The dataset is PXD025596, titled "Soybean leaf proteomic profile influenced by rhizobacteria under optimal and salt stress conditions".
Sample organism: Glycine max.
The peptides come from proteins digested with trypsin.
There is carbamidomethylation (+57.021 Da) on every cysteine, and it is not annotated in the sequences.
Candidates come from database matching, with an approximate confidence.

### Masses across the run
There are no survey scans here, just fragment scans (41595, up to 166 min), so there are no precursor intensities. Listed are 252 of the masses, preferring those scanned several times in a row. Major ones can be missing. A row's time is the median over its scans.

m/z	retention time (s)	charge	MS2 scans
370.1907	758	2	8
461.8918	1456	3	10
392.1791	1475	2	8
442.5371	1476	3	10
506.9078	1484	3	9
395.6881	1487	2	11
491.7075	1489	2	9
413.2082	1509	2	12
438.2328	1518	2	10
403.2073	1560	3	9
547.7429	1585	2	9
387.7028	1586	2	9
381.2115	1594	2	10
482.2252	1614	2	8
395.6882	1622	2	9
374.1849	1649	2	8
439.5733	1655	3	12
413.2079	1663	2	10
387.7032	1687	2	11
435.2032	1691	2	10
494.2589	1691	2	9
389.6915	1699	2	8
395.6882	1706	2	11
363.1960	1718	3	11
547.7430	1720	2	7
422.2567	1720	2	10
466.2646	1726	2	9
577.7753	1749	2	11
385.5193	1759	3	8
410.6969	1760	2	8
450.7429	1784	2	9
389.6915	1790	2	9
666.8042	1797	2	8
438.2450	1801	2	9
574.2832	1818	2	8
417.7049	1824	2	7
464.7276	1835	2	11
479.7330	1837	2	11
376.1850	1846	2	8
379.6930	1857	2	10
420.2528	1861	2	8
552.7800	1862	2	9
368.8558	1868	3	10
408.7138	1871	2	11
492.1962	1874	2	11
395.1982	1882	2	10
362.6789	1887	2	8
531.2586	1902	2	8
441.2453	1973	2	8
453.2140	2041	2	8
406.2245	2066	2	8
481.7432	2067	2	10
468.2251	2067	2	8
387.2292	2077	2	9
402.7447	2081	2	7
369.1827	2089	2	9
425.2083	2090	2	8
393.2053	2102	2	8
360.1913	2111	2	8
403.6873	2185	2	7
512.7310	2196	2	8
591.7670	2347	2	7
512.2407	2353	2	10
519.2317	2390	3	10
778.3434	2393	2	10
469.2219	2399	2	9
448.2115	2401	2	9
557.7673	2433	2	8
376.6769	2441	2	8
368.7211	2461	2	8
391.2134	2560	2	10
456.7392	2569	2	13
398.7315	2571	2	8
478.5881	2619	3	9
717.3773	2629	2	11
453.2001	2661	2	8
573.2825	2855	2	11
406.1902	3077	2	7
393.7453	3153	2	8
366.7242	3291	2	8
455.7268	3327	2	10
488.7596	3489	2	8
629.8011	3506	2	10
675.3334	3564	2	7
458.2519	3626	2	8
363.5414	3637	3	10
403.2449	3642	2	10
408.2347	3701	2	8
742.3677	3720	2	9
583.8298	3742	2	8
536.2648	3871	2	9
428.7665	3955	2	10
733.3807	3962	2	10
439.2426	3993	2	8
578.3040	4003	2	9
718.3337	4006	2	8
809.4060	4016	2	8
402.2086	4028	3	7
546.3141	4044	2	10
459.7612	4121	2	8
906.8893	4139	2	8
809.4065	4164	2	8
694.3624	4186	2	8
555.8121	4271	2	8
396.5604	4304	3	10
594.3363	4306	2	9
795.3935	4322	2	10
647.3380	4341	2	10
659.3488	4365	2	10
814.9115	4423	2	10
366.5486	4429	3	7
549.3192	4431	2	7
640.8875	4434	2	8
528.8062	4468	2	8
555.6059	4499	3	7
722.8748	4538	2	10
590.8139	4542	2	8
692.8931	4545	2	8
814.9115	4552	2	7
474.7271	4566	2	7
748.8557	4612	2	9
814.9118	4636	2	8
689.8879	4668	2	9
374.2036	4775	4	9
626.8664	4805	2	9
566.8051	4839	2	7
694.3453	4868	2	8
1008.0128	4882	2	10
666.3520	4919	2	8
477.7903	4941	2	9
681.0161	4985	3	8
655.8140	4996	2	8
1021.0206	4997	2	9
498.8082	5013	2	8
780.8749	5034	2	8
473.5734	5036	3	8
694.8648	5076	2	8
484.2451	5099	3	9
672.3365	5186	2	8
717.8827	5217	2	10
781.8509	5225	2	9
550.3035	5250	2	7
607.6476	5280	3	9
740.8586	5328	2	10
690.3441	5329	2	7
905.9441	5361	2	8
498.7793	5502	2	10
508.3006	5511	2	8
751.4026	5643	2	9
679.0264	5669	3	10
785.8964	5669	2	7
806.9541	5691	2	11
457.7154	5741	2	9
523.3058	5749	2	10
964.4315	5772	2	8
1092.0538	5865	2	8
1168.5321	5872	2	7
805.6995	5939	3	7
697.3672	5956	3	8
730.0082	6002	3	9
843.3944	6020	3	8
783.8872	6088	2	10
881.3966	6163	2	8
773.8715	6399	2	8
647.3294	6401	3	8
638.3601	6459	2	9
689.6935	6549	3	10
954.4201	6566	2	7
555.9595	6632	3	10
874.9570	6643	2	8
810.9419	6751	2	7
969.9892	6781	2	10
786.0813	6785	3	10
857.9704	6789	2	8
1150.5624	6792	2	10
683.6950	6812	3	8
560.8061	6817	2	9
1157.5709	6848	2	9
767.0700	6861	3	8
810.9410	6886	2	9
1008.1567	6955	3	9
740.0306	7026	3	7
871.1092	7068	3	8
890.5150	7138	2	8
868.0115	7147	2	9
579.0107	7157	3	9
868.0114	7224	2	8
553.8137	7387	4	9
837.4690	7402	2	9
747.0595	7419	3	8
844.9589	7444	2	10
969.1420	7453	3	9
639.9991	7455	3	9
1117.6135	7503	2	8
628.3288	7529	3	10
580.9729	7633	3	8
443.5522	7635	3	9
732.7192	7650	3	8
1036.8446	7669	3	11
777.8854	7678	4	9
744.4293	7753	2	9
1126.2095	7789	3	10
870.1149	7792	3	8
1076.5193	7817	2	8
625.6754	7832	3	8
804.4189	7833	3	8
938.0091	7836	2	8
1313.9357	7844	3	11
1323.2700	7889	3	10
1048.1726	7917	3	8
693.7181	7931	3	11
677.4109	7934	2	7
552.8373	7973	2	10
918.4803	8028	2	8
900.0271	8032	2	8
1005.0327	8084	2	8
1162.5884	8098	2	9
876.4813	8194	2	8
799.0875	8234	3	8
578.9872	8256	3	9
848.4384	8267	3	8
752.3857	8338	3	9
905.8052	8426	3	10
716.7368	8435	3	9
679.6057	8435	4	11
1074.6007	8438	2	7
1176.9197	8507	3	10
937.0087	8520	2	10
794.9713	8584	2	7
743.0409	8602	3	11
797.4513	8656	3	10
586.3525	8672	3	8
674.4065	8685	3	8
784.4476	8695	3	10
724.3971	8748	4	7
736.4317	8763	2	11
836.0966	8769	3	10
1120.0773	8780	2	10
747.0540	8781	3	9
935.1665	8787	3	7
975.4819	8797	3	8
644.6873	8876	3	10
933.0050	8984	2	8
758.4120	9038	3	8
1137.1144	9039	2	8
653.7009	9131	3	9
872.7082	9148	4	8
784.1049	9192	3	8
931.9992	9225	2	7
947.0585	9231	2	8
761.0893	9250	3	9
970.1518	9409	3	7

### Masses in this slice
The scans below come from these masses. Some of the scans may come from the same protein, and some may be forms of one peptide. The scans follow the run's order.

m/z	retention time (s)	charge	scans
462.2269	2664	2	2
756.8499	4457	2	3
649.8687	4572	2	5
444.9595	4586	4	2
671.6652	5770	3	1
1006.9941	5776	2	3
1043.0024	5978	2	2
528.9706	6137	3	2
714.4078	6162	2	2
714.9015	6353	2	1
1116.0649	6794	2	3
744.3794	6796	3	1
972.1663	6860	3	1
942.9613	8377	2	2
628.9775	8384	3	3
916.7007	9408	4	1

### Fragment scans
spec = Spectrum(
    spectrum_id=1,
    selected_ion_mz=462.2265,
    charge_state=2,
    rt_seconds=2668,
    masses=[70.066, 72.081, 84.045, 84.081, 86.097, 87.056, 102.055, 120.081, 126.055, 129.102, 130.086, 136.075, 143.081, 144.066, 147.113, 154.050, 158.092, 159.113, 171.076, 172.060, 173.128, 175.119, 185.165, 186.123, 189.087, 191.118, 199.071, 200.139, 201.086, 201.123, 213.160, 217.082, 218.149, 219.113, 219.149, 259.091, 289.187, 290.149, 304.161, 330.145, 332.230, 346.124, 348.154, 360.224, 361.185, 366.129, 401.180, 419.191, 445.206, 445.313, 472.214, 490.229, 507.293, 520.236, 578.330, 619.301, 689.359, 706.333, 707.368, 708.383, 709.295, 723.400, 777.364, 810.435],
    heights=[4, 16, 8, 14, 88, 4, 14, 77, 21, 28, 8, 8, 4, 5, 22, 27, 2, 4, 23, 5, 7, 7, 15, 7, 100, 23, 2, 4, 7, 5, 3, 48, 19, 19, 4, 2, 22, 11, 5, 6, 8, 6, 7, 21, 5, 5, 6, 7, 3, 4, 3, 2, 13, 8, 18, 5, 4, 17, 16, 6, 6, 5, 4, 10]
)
Best match: SEEAFAAAK (99%)
From: Glutamate-1-semialdehyde 2,1-aminomutase, chloroplastic (GSA1, P45621)
Fragment annotation: 189.09 (a2), 120.08 (imm F), 217.08 (b2), 129.10 (y1-H2O), 191.12 (internal-AF-CO), 147.11 (y1), 289.19 (y3), 360.22 (y4), 218.15 (y2), 219.11 (internal-AF), 578.33 (y6), 707.37 (y7), 102.06 (imm E), 84.08 (imm K-NH3), 507.29 (y5), 290.15 (internal-AFA), 84.05 (imm E-H2O), 130.09 (y1-NH3), 201.09 (internal-EA), 348.15 (internal-EAF), 419.19 (internal-EAFA), 330.15 (internal-EAF-H2O), 346.12 (b3), 201.12 (y2-NH3), 361.19 (internal-AFAA), 200.14 (y2-H2O), 143.08 (internal-AA), 689.36 (y7-H2O), 199.07 (b2-H2O), 259.09 (internal-EE)

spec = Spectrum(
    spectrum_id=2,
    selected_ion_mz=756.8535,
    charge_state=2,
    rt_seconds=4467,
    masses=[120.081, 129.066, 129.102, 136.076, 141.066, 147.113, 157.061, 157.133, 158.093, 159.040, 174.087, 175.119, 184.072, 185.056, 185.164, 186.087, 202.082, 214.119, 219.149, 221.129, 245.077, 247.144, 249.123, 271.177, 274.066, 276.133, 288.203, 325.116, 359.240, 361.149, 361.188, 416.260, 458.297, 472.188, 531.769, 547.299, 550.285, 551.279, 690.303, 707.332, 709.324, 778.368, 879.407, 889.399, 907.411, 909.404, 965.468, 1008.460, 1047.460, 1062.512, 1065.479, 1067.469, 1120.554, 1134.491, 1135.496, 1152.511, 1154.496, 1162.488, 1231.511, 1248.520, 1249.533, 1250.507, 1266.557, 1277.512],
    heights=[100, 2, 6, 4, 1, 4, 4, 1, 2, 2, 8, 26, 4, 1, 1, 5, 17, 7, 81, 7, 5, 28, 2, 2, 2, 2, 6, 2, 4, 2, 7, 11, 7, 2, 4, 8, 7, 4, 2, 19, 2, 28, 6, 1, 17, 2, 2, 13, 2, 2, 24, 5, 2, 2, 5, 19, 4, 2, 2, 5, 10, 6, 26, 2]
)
Best match: FVNSGTEACMGALR (99%)
From: Glutamate-1-semialdehyde 2,1-aminomutase, chloroplastic (GSA1, P45621)
Fragment annotation: 120.08 (imm F), 219.15 (a2), 247.14 (b2), 778.37 (y7), 175.12 (y1), 1266.56 (y12), 1065.48 (y10), 707.33 (y6), 1152.51 (y11), 202.08 (internal-NS), 907.41 (y8), 1008.46 (y9), 416.26 (y4), 1249.53 (y12-NH3), 174.09 (internal-NS-CO), 547.30 (y5), 361.19 (b3), 214.12 (internal-VN), 288.20 (y2), 1135.50 (y11-NH3), 184.07 (internal-NS-H2O), 359.24 (y3), 271.18 (y2-NH3), 1134.49 (y11-H2O), 129.07 (internal-GA), 158.09 (y1-NH3), 1047.46 (y10-H2O), 690.30 (y6-NH3), 889.40 (y8-H2O)

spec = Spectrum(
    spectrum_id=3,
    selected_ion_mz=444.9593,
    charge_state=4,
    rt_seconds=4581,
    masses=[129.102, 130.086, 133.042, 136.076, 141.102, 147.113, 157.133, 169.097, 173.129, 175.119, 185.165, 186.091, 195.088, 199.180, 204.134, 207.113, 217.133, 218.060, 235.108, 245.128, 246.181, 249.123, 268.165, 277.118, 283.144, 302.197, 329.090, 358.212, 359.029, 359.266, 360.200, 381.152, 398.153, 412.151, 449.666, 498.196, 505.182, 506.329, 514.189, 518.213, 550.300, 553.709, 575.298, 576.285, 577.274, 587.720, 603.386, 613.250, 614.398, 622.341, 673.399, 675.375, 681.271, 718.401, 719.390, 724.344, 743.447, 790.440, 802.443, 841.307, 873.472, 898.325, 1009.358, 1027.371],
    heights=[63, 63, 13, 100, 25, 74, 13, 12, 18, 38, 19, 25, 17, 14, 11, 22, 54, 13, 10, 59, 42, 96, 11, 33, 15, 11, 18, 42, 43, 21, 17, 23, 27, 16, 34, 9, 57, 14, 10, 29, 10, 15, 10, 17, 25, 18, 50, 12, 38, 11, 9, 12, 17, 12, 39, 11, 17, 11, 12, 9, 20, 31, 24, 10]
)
Best match: FEGCYHGHADPFLVK (99%)
From: Glutamate-1-semialdehyde 2,1-aminomutase, chloroplastic (GSA1, P45621)
Fragment annotation: 136.08 (imm Y), 249.12 (a2), 147.11 (y1), 130.09 (y1-NH3), 129.10 (y1-H2O), 603.39 (y5), 358.21 (internal-PFL), 246.18 (y2), 277.12 (b2), 381.15 (internal-GHAD), 359.27 (y3), 587.72 (b10++), 506.33 (y4), 133.04 (imm C(cam)), 302.20 (y5++)

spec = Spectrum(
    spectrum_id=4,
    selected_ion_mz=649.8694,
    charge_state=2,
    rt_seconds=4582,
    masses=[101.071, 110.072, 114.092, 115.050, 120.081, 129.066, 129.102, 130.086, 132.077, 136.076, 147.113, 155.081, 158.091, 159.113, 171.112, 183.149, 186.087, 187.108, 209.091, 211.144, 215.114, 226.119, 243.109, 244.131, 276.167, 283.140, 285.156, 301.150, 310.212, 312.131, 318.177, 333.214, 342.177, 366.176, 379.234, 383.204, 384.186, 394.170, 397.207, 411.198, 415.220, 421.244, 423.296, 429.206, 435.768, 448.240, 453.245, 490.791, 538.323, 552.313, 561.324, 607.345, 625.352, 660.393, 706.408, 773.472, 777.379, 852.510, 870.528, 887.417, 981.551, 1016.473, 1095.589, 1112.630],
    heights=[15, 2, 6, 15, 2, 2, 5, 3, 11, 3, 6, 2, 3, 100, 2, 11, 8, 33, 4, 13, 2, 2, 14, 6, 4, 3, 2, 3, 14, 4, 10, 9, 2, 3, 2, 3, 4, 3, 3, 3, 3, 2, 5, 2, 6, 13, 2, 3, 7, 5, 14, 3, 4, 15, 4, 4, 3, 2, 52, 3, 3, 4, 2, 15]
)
Best match: SVGGQPIVIDSVK (99%)
From: Glutamate-1-semialdehyde 2,1-aminomutase, chloroplastic (GSA1, P45621)
Fragment annotation: 159.11 (a2), 870.53 (y8), 187.11 (b2), 1112.63 (y11), 660.39 (y6), 101.07 (imm Q), 115.05 (internal-GG), 310.21 (internal-PIV), 561.32 (y5), 243.11 (internal-GGQ), 211.14 (internal-PI), 448.24 (y4), 183.15 (internal-PI-CO), 333.21 (y3), 186.09 (internal-GQ), 538.32 (internal-PIVID), 244.13 (b3), 147.11 (y1), 435.77 (y8++), 423.30 (internal-PIVI), 129.10 (y1-H2O), 773.47 (y7), 625.35 (internal-PIVIDS), 301.15 (b4), 158.09 (internal-GQ-CO), 283.14 (b4-H2O), 130.09 (y1-NH3), 415.22 (internal-VIDS), 411.20 (b5-H2O), 490.79 (y9-H2O++), 226.12 (b3-H2O), 342.18 (internal-VGGQ), 852.51 (y8-H2O), 429.21 (b5)

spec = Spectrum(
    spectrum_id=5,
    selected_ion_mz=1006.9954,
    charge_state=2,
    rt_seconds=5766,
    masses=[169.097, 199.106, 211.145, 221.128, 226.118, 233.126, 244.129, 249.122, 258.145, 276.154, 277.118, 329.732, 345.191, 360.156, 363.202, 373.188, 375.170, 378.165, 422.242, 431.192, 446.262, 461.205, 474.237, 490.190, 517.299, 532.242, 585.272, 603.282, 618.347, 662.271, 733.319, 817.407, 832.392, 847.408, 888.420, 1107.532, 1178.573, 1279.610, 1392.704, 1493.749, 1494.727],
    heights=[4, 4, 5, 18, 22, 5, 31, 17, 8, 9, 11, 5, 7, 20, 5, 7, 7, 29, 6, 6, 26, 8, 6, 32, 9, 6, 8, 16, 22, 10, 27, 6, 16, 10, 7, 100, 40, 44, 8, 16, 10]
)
Best match: AATFETLTAPYNDTAAVEK (99%)
From: a variant or close relative of Glutamate-1-semialdehyde 2,1-aminomutase, chloroplastic (GSA1, P45621)
Fragment annotation: 1107.53 (y10), 1279.61 (y12), 1178.57 (y11), 490.19 (internal-PYND), 244.13 (b3), 378.17 (internal-TFE), 446.26 (y4), 226.12 (b3-H2O), 618.35 (y6), 360.16 (internal-TFE-H2O), 221.13 (internal-TF-CO), 249.12 (internal-TF), 1493.75 (y14), 603.28 (b6-H2O), 277.12 (internal-FE), 847.41 (y8), 276.15 (y2), 517.30 (y5), 1392.70 (y13), 258.15 (y2-H2O), 373.19 (b4-H2O), 817.41 (b8-H2O), 169.10 (internal-AP)

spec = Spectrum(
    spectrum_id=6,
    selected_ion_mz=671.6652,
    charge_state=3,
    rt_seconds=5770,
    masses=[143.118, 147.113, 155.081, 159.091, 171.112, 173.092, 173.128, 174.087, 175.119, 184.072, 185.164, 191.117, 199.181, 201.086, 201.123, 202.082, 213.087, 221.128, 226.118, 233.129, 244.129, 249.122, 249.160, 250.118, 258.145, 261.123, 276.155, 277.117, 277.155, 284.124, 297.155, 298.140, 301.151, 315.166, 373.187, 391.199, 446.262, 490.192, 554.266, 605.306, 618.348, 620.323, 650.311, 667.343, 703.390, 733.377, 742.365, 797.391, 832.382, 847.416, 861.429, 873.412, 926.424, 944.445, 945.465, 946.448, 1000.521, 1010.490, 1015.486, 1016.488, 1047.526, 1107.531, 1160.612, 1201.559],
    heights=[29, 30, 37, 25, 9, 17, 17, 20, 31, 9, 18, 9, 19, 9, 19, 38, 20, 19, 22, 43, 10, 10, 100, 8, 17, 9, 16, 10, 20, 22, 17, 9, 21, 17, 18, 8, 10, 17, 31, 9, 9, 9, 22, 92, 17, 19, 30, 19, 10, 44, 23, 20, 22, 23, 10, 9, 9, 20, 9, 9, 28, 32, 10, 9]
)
Same neutral mass as scan 5, at another charge and at about the same time. Shared peaks include that scan's b3, y2, y4, y6, y8 and y10.
Best match: AATFETLTAPYNDTAAVEK (99%)
From: a variant or close relative of Glutamate-1-semialdehyde 2,1-aminomutase, chloroplastic (GSA1, P45621)
Fragment annotation: 847.42 (y8), 1107.53 (y10), 554.27 (y10++), 147.11 (y1), 226.12 (b3-H2O), 1010.49 (y9), 733.38 (y7), 373.19 (b4-H2O), 258.15 (y2-H2O), 490.19 (internal-PYND), 276.16 (y2), 446.26 (y4), 244.13 (b3), 618.35 (y6), 391.20 (b4)
Probable co-eluting peptide: YLNSVNYLSVGHPPYYK, 3+, precursor 672.01. Ions: 277.16 (b2), 667.34 (y5), 861.43 (y7), 1047.53 (y9), 1160.61 (y10)

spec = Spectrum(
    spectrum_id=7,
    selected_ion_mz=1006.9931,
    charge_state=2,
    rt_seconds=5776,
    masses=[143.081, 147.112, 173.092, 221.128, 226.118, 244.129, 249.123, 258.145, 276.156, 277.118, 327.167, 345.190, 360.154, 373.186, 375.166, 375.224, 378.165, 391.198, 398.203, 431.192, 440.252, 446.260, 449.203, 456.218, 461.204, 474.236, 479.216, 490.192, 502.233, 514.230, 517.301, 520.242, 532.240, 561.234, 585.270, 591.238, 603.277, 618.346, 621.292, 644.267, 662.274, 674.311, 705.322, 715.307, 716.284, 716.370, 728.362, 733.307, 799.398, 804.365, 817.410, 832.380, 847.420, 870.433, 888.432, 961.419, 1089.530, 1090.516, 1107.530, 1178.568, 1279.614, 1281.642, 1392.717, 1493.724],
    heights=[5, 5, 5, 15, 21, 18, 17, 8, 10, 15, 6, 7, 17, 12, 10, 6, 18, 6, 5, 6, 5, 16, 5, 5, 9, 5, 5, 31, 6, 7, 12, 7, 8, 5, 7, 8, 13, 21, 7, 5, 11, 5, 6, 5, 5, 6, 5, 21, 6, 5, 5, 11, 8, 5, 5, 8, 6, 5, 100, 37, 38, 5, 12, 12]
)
Same neutral mass as scan 6, at another charge and at about the same time. Recurring here: that scan's b3, b4, y1, y2, y4, y6, y8 and y10.
Best match: AATFETLTAPYNDTAAVEK (99%)
From: a variant or close relative of Glutamate-1-semialdehyde 2,1-aminomutase, chloroplastic (GSA1, P45621)
Fragment annotation: 1107.53 (y10), 1279.61 (y12), 1178.57 (y11), 490.19 (internal-PYND), 226.12 (b3-H2O), 618.35 (y6), 244.13 (b3), 378.17 (internal-TFE), 249.12 (internal-TF), 360.15 (internal-TFE-H2O), 446.26 (y4), 277.12 (internal-FE), 221.13 (internal-TF-CO), 603.28 (b6-H2O), 373.19 (b4-H2O), 1392.72 (y13), 517.30 (y5), 662.27 (internal-PYNDTA), 375.17 (internal-PYN), 276.16 (y2), 591.24 (internal-PYNDT), 847.42 (y8), 258.15 (y2-H2O), 520.24 (b5), 621.29 (b6), 502.23 (b5-H2O), 375.22 (y3), 716.37 (b7-H2O), 391.20 (b4), 1089.53 (y10-H2O), 817.41 (b8-H2O), 888.43 (b9-H2O), 1090.52 (y10-NH3), 147.11 (y1), 479.22 (internal-TFET), 449.20 (internal-ATFE), 173.09 (internal-AT), 143.08 (b2)

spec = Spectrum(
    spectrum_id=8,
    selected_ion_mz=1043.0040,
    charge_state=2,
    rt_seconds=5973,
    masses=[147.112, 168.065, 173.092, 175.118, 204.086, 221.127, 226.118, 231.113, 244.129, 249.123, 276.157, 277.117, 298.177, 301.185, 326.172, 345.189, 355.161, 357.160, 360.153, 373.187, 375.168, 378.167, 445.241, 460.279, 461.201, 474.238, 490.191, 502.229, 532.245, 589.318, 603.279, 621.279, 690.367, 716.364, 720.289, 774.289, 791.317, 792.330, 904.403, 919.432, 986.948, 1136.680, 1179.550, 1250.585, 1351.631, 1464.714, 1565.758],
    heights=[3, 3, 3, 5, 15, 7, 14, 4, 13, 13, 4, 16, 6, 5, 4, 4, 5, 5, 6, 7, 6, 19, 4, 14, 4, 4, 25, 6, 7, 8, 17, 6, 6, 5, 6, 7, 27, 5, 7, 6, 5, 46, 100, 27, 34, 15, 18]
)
Best match: AATFETLTAPYNDTEAIEK (99%)
From: Glutamate-1-semialdehyde 2,1-aminomutase, chloroplastic (GSA1, P45621)
Fragment annotation: 1179.55 (y10), 1351.63 (y12), 1250.59 (y11), 490.19 (internal-PYND), 378.17 (internal-TFE), 1565.76 (y14), 603.28 (b6-H2O), 277.12 (internal-FE), 1464.71 (y13), 226.12 (b3-H2O), 460.28 (y4), 244.13 (b3), 249.12 (internal-TF), 589.32 (y5), 373.19 (b4-H2O), 221.13 (internal-TF-CO), 502.23 (b5-H2O), 360.15 (internal-TFE-H2O), 919.43 (y8), 621.28 (b6), 690.37 (y6), 716.36 (b7-H2O), 276.16 (y2), 231.11 (internal-TF-H2O), 173.09 (internal-AT), 147.11 (y1)

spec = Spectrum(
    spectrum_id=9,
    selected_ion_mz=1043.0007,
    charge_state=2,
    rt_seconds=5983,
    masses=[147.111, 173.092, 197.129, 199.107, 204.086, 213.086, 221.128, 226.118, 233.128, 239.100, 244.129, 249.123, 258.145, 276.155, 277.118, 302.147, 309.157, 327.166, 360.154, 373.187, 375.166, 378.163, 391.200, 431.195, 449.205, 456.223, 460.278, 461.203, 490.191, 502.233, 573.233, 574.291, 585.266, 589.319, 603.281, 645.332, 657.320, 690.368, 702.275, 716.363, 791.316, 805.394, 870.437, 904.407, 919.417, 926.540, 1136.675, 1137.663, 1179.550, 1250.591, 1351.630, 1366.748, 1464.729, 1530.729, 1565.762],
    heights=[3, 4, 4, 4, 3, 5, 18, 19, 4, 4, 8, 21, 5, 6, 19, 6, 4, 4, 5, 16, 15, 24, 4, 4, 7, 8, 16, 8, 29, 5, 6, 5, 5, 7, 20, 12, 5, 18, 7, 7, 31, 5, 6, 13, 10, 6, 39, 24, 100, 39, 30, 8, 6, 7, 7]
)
The same precursor as scan 8 and at about the same time. The peaks in common include that scan's y4, y5, y6, y10, y11, y12, y13 and y14.
Best match: AATFETLTAPYNDTEAIEK (99%)
From: Glutamate-1-semialdehyde 2,1-aminomutase, chloroplastic (GSA1, P45621)
Fragment annotation: 1179.55 (y10), 1250.59 (y11), 1351.63 (y12), 490.19 (internal-PYND), 378.16 (internal-TFE), 249.12 (internal-TF), 603.28 (b6-H2O), 277.12 (internal-FE), 226.12 (b3-H2O), 690.37 (y6), 221.13 (internal-TF-CO), 373.19 (b4-H2O), 460.28 (y4), 375.17 (internal-PYN), 244.13 (b3), 1565.76 (y14), 716.36 (b7-H2O), 449.21 (internal-ATFE), 589.32 (y5), 1464.73 (y13), 276.16 (y2), 805.39 (y7), 360.15 (internal-TFE-H2O), 502.23 (b5-H2O), 258.15 (y2-H2O), 391.20 (b4), 173.09 (internal-AT), 147.11 (y1)

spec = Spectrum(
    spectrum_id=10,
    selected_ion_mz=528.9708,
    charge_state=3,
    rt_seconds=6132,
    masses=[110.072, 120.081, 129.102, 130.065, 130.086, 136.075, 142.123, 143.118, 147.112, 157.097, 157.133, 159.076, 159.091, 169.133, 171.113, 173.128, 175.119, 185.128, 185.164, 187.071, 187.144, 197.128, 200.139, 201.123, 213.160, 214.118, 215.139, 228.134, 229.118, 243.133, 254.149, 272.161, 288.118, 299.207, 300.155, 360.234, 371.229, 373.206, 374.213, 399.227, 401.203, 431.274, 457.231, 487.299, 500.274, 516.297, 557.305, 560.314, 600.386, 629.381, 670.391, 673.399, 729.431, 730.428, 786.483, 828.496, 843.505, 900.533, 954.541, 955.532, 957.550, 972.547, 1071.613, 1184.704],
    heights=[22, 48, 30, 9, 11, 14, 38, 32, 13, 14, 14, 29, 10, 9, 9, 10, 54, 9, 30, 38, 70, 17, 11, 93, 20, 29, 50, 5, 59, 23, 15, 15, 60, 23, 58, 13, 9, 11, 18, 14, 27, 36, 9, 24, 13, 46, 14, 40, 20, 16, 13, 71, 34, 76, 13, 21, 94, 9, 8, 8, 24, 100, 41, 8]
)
Best match: ITGELVEGIIEAGKR (99%)
From: Glutamate-1-semialdehyde 2,1-aminomutase, chloroplastic (GSA1, P45621)
Fragment annotation: 972.55 (y9), 843.51 (y8), 673.40 (y6), 187.14 (a2), 288.12 (internal-TGE), 300.16 (internal-GEL), 175.12 (y1), 215.14 (b2), 1071.61 (y10), 560.31 (y5), 431.27 (y4), 401.20 (b4), 197.13 (b2-H2O), 254.15 (b3-H2O), 272.16 (b3), 399.23 (internal-GELV), 786.48 (y7), 360.23 (y3), 373.21 (a4), 954.54 (y9-H2O), 1184.70 (y11)

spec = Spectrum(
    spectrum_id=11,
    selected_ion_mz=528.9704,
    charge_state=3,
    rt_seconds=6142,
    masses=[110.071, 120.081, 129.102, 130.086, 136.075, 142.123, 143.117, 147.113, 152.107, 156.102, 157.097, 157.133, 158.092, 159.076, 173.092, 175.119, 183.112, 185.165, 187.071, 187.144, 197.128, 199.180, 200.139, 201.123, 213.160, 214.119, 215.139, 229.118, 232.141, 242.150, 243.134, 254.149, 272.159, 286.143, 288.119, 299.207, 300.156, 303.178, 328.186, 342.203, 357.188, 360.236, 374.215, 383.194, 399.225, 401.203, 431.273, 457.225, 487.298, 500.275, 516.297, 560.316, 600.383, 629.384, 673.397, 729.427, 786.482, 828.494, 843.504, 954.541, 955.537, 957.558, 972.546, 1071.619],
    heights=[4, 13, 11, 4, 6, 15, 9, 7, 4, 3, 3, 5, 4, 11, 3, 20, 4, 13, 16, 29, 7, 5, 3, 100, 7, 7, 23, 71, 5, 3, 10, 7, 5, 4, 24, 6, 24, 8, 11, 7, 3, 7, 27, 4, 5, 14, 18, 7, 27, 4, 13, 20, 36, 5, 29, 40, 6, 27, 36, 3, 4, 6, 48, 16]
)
The same precursor as scan 10 and at about the same time. Shared peaks include scan 10's y3, y4, y5, y6, y7, y8, y9 and y10.
Best match: ITGELVEGIIEAGKR (99%)
From: Glutamate-1-semialdehyde 2,1-aminomutase, chloroplastic (GSA1, P45621)
Fragment annotation: 972.55 (y9), 843.50 (y8), 673.40 (y6), 187.14 (a2), 300.16 (internal-GEL), 288.12 (internal-TGE), 215.14 (b2), 175.12 (y1), 560.32 (y5), 431.27 (y4), 1071.62 (y10), 401.20 (b4), 254.15 (b3-H2O), 360.24 (y3), 342.20 (internal-ELV), 197.13 (b2-H2O), 786.48 (y7), 272.16 (b3), 399.23 (internal-GELV), 383.19 (b4-H2O), 955.54 (y9-H2O iso1), 158.09 (y1-NH3), 954.54 (y9-H2O)

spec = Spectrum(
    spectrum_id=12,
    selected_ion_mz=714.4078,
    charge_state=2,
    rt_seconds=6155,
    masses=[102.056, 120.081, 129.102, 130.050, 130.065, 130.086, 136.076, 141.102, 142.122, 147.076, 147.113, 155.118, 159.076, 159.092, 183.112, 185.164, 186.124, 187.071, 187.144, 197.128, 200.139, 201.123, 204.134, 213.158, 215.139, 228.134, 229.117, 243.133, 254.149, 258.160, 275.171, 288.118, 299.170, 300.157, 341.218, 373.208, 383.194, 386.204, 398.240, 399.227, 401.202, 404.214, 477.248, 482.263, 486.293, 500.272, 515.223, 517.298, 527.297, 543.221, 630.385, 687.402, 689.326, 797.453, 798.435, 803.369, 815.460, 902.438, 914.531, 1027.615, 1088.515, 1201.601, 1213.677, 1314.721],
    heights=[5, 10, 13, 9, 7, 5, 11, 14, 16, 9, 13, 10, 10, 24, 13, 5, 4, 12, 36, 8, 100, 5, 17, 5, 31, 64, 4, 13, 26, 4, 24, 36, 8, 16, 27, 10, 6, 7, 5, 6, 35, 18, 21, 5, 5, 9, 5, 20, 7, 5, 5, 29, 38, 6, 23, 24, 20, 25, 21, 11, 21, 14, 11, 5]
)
Best match: ITGELVQGIIEAGK (99%)
From: a variant or close relative of Glutamate-1-semialdehyde 2,1-aminomutase, chloroplastic (GSA1, P45621)
Fragment annotation: 288.12 (internal-TGE), 187.14 (a2), 401.20 (b4), 215.14 (b2), 687.40 (y7), 254.15 (b3-H2O), 275.17 (y3), 798.44 (b8), 914.53 (y9), 517.30 (y5), 815.46 (y8), 404.21 (y4), 204.13 (y2), 300.16 (internal-GEL), 147.11 (y1), 129.10 (y1-H2O), 1213.68 (y12), 1027.62 (y10), 373.21 (a4), 500.27 (y5-NH3), 197.13 (b2-H2O), 299.17 (internal-QGI), 386.20 (y4-H2O), 383.19 (b4-H2O), 399.23 (y8-H2O++), 797.45 (y8-H2O), 130.09 (y1-NH3), 1314.72 (y13), 398.24 (internal-LVQG), 630.39 (y6), 102.06 (imm E), 186.12 (y2-H2O)
Probable co-eluting peptide: NILWVNPDCGLK, 2+, precursor 714.87. Ions: 228.13 (b2), 341.22 (b3), 477.25 (y4), 527.30 (b4), 689.33 (y6), 803.37 (y7), 902.44 (y8), 1088.52 (y9), 1201.60 (y10)

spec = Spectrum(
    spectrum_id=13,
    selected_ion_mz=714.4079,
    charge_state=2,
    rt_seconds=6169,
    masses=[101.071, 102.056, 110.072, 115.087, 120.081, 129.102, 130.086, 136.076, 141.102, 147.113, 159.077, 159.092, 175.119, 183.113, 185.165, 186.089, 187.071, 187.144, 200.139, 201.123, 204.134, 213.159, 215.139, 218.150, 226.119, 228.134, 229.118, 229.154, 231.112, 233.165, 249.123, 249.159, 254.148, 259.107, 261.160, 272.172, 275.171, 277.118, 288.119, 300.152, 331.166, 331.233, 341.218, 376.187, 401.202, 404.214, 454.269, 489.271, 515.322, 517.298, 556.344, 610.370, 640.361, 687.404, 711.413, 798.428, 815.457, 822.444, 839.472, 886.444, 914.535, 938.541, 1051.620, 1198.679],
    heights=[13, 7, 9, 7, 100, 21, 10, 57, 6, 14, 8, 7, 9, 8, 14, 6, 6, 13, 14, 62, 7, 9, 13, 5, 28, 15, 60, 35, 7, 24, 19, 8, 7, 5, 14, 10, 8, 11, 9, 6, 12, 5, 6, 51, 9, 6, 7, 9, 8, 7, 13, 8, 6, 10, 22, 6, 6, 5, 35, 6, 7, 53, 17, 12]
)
Same precursor as scan 12 and at about the same time. Recurring here: scan 12's y1, y2, y3, y4, y5, y7, y8 and y9.
Best match: ITGELVQGIIEAGK (90%)
From: a variant or close relative of Glutamate-1-semialdehyde 2,1-aminomutase, chloroplastic (GSA1, P45621)
Fragment annotation: 129.10 (y1-H2O), 147.11 (y1), 215.14 (b2), 187.14 (a2), 101.07 (imm Q), 130.09 (y1-NH3), 687.40 (y7), 401.20 (b4), 275.17 (y3), 204.13 (y2), 914.54 (y9), 517.30 (y5), 102.06 (imm E), 254.15 (b3-H2O), 404.21 (y4), 815.46 (y8), 798.43 (b8)
Probable co-eluting peptide: DIFIVQTRPQPL, 2+, precursor 713.91. Ions: 229.12 (b2), 229.15 (y2), 376.19 (b3), 454.27 (y4), 489.27 (b4), 610.37 (y5), 711.41 (y6), 839.47 (y7), 938.54 (y8), 1051.62 (y9)

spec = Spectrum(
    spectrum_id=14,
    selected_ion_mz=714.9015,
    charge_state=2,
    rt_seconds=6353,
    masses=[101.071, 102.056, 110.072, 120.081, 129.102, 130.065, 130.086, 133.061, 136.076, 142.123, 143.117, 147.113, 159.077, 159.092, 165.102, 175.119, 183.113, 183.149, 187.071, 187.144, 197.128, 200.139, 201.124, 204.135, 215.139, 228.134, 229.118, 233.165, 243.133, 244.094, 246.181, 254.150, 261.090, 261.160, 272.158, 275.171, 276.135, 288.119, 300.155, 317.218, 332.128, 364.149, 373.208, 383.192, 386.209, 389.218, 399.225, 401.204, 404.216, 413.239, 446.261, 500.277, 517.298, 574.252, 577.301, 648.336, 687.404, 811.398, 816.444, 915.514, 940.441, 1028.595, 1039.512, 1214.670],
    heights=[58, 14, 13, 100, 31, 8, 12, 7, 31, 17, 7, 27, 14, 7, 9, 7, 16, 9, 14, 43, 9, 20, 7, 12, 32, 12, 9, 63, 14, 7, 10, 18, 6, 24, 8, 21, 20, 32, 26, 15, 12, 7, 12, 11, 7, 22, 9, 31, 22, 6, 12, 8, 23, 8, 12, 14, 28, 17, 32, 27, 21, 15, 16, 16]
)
Relative to scan 11, this peptide measures about 156.10 Da lighter. Shared peaks include that scan's b2, b3 and b4. Shifted by that mass: scan 11's y3 to 204.14 (y2 here), y4 to 275.17 (y3 here), y5 to 404.22 (y4 here), y6 to 517.30 (y5 here), y8 to 687.40 (y7 here).
Best match: ITGELVEGIIEAGK (99%)
From: Glutamate-1-semialdehyde 2,1-aminomutase, chloroplastic (GSA1, P45621)
Fragment annotation: 187.14 (a2), 215.14 (b2), 816.44 (y8), 288.12 (internal-TGE), 129.10 (y1-H2O), 401.20 (b4), 687.40 (y7), 915.51 (y9), 147.11 (y1), 300.16 (internal-GEL), 517.30 (y5), 404.22 (y4), 275.17 (y3), 254.15 (b3-H2O), 1214.67 (y12), 1028.60 (y10), 102.06 (imm E), 204.14 (y2), 373.21 (a4), 130.09 (y1-NH3), 383.19 (b4-H2O), 197.13 (b2-H2O), 399.23 (internal-GELV), 272.16 (b3), 500.28 (y5-NH3), 386.21 (y4-H2O), 413.24 (internal-EGII)

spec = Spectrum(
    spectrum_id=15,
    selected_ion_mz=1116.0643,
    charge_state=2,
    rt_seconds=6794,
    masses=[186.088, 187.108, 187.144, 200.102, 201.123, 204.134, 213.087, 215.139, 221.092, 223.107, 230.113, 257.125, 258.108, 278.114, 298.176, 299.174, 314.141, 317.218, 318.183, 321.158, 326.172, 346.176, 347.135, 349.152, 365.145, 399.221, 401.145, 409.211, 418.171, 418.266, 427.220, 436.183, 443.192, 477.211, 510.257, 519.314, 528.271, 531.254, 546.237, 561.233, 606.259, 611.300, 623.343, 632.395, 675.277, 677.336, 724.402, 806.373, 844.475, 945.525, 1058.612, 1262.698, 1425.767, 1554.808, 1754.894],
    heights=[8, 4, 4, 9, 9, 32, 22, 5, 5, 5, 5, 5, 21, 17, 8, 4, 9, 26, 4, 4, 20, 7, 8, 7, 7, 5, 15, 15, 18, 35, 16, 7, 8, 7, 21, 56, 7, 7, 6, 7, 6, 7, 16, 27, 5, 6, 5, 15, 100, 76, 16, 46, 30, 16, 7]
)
Best match: LSYGGAQEYFGITPDITTLGK (99%)
From: Glutamate-1-semialdehyde 2,1-aminomutase, chloroplastic (GSA1, P45621)
Fragment annotation: 844.48 (y8), 945.53 (y9), 519.31 (y5), 1262.70 (y12), 418.27 (y4), 204.13 (y2), 1425.77 (y13), 632.40 (y6), 317.22 (y3), 213.09 (internal-PD), 258.11 (internal-QE), 326.17 (internal-PDI), 278.11 (internal-YGG), 427.22 (internal-ITPD), 1554.81 (y14), 623.34 (y12-NH3++), 1058.61 (y10), 806.37 (b8), 201.12 (b2), 200.10 (internal-AQ), 186.09 (internal-GGA), 531.25 (b6-H2O), 365.15 (internal-SYGG), 346.18 (b3-H2O), 349.15 (internal-YGGA), 215.14 (internal-IT), 230.11 (internal-QE-CO), 221.09 (internal-YG), 257.13 (internal-GAQ), 318.18 (internal-FGI), 187.14 (internal-IT-CO), 187.11 (y2-NH3)

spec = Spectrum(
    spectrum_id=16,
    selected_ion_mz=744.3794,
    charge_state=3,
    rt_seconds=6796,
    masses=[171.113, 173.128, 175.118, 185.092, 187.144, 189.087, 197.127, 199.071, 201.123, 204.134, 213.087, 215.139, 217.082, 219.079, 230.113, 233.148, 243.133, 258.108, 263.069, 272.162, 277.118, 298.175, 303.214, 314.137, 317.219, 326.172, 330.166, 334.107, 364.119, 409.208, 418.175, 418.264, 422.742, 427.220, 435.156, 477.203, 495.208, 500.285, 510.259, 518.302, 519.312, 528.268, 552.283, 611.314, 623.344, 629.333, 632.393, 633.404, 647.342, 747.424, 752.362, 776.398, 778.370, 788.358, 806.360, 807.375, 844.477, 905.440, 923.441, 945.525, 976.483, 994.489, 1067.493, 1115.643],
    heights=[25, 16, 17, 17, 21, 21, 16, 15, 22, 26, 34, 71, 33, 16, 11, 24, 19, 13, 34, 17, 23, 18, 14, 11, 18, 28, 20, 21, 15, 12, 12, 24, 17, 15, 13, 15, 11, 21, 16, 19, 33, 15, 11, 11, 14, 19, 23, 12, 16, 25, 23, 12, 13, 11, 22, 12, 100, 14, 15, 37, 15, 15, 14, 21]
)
The same neutral mass as scan 15, in a different charge state and at about the same time. Recurring here: that scan's b8, y2, y3, y4, y5, y6, y8 and y9.
Best match: LSYGGAQEYFGITPDITTLGK (99%)
From: Glutamate-1-semialdehyde 2,1-aminomutase, chloroplastic (GSA1, P45621)
Fragment annotation: 844.48 (y8), 945.53 (y9), 519.31 (y5), 326.17 (internal-PDI), 204.13 (y2), 747.42 (y7), 418.26 (y4), 632.39 (y6), 806.36 (b8), 201.12 (b2), 1115.64 (y11), 330.17 (internal-DIT), 317.22 (y3), 422.74 (y8++), 272.16 (internal-GIT), 173.13 (a2), 427.22 (internal-ITPD), 528.27 (internal-PDITT), 623.34 (y12-NH3++), 778.37 (a8), 788.36 (b8-H2O)

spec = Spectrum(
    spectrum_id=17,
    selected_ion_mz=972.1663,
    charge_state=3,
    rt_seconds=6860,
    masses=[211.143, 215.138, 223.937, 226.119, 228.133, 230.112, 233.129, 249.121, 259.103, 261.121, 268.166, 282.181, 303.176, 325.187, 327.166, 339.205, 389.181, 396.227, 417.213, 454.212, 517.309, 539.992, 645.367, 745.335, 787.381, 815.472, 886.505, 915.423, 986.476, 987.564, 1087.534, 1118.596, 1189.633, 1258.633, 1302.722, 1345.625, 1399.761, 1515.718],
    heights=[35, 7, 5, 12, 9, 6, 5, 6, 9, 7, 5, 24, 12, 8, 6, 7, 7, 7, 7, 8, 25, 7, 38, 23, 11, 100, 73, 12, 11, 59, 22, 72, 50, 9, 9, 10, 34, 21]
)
Best match: VAPAGPMYQAGTLSGNPLAMTAGIQTLQR (99%)
From: a variant or close relative of Glutamate-1-semialdehyde 2,1-aminomutase, chloroplastic (GSA1, P45621)
Fragment annotation: 815.47 (y7), 886.51 (y8), 1118.60 (y10), 987.56 (y9), 1189.63 (y11), 645.37 (y5), 211.14 (internal-PL), 1399.76 (y13), 517.31 (y4), 282.18 (internal-PLA), 1515.72 (b16), 226.12 (internal-PAG), 915.42 (b9), 303.18 (y2), 787.38 (b8), 986.48 (b10), 1302.72 (y12), 259.10 (internal-SGN), 325.19 (internal-NPL), 454.21 (internal-PAGPM), 339.21 (b4), 417.21 (internal-LAMT), 215.14 (internal-TL), 396.23 (b5), 230.11 (internal-QT), 268.17 (b3)

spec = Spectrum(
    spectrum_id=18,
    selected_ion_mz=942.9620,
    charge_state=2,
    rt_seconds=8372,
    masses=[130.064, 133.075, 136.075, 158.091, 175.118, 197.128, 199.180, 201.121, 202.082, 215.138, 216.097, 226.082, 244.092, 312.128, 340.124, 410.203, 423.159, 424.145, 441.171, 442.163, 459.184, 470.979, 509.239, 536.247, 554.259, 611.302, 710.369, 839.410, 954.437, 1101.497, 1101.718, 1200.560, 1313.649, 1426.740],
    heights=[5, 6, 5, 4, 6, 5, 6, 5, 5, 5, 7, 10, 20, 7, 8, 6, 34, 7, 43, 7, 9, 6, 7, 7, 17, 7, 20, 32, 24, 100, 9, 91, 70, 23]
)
Best match: ENNTLLVFDEVMTGFR (99%)
From: Glutamate-1-semialdehyde 2,1-aminomutase, chloroplastic (GSA1, P45621)
Fragment annotation: 1101.50 (y9), 1200.56 (y10), 1313.65 (y11), 441.17 (b4-H2O), 839.41 (y7), 954.44 (y8), 1426.74 (y12), 710.37 (y6), 244.09 (b2), 554.26 (b5-H2O), 226.08 (b2-H2O), 459.18 (b4), 340.12 (b3-H2O), 216.10 (a2), 442.16 (b4-NH3), 611.30 (y5), 175.12 (y1), 215.14 (internal-TL), 197.13 (internal-TL-H2O), 158.09 (y1-NH3)

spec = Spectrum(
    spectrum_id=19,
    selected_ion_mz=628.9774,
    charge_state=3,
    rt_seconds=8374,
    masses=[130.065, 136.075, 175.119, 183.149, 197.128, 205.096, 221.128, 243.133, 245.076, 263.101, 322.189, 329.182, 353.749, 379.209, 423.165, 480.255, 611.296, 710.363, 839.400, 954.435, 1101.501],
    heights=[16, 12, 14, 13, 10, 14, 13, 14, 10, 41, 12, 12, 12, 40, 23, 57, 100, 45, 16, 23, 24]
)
Same neutral mass as scan 18, in a different charge state and at about the same time. The peaks in common include that scan's y1, y5, y6, y7, y8 and y9.
Best match: ENNTLLVFDEVMTGFR (99%)
From: Glutamate-1-semialdehyde 2,1-aminomutase, chloroplastic (GSA1, P45621)
Fragment annotation: 611.30 (y5), 480.26 (y4), 710.36 (y6), 263.10 (internal-FD), 379.21 (y3), 1101.50 (y9), 954.44 (y8), 839.40 (y7), 175.12 (y1), 205.10 (internal-GF), 322.19 (y2), 329.18 (internal-NTL), 245.08 (internal-DE)

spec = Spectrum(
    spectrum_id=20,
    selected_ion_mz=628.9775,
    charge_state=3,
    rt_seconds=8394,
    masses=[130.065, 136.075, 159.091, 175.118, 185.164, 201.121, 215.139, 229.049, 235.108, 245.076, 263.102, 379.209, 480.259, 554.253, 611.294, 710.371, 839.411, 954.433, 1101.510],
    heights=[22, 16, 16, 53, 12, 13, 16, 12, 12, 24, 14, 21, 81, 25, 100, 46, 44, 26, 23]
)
The same precursor as scan 19 and at about the same time. Shared peaks include scan 19's y1, y3, y4, y5, y6, y7, y8 and y9.
Best match: ENNTLLVFDEVMTGFR (99%)
From: Glutamate-1-semialdehyde 2,1-aminomutase, chloroplastic (GSA1, P45621)
Fragment annotation: 611.29 (y5), 480.26 (y4), 175.12 (y1), 710.37 (y6), 839.41 (y7), 954.43 (y8), 554.25 (b5-H2O), 245.08 (internal-DE), 1101.51 (y9), 379.21 (y3), 215.14 (internal-TL), 263.10 (internal-FD), 235.11 (internal-FD-CO)

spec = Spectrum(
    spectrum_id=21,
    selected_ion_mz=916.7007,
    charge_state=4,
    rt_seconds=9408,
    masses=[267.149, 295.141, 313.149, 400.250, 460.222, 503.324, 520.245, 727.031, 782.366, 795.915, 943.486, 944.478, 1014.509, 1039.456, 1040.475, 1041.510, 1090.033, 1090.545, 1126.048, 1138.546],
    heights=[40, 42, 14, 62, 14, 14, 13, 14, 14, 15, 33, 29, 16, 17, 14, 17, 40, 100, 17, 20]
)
Best match: FFWGMLAEGVYLAPSQFEAGFTSLAHTSDDIKK (90%)
From: Glutamate-1-semialdehyde 2,1-aminomutase, chloroplastic (GSA1, P45621)
Fragment annotation: 295.14 (b2), 1090.03 (y20++), 267.15 (a2), 943.49 (y8), 1138.55 (b10), 1039.46 (b9), 1041.51 (y19++), 1014.51 (y9), 795.92 (y15++), 727.03 (y20+++), 460.22 (internal-PSQF), 782.37 (b6), 313.15 (internal-PSQ), 503.32 (y4), 520.25 (b4-H2O)

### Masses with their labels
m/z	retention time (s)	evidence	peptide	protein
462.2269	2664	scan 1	SEEAFAAAK	GSA1
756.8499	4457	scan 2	FVNSGTEACMGALR	GSA1
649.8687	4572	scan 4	SVGGQPIVIDSVK	GSA1
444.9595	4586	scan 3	FEGCYHGHADPFLVK	GSA1
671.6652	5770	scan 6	AATFETLTAPYNDTAAVEK	a variant or close relative of GSA1
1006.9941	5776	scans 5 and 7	AATFETLTAPYNDTAAVEK	a variant or close relative of GSA1
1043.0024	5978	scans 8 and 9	AATFETLTAPYNDTEAIEK	GSA1
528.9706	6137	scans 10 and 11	ITGELVEGIIEAGKR	GSA1
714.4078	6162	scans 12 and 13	ITGELVQGIIEAGK	a variant or close relative of GSA1
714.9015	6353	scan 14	ITGELVEGIIEAGK	GSA1
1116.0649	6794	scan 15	LSYGGAQEYFGITPDITTLGK	GSA1
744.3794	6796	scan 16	LSYGGAQEYFGITPDITTLGK	GSA1
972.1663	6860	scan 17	VAPAGPMYQAGTLSGNPLAMTAGIQTLQR	a variant or close relative of GSA1
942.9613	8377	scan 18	ENNTLLVFDEVMTGFR	GSA1
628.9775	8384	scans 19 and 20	ENNTLLVFDEVMTGFR	GSA1
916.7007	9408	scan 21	FFWGMLAEGVYLAPSQFEAGFTSLAHTSDDIKK	GSA1

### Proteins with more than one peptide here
- Scans 1, 2, 3, 4, 5, 6, 7, 8, 9, 10, 11, 12, 13, 14, 15, 16, 17, 18, 19, 20 and 21: 13 peptides of Glutamate-1-semialdehyde 2,1-aminomutase, chloroplastic (GSA1, P45621) or of its close relatives.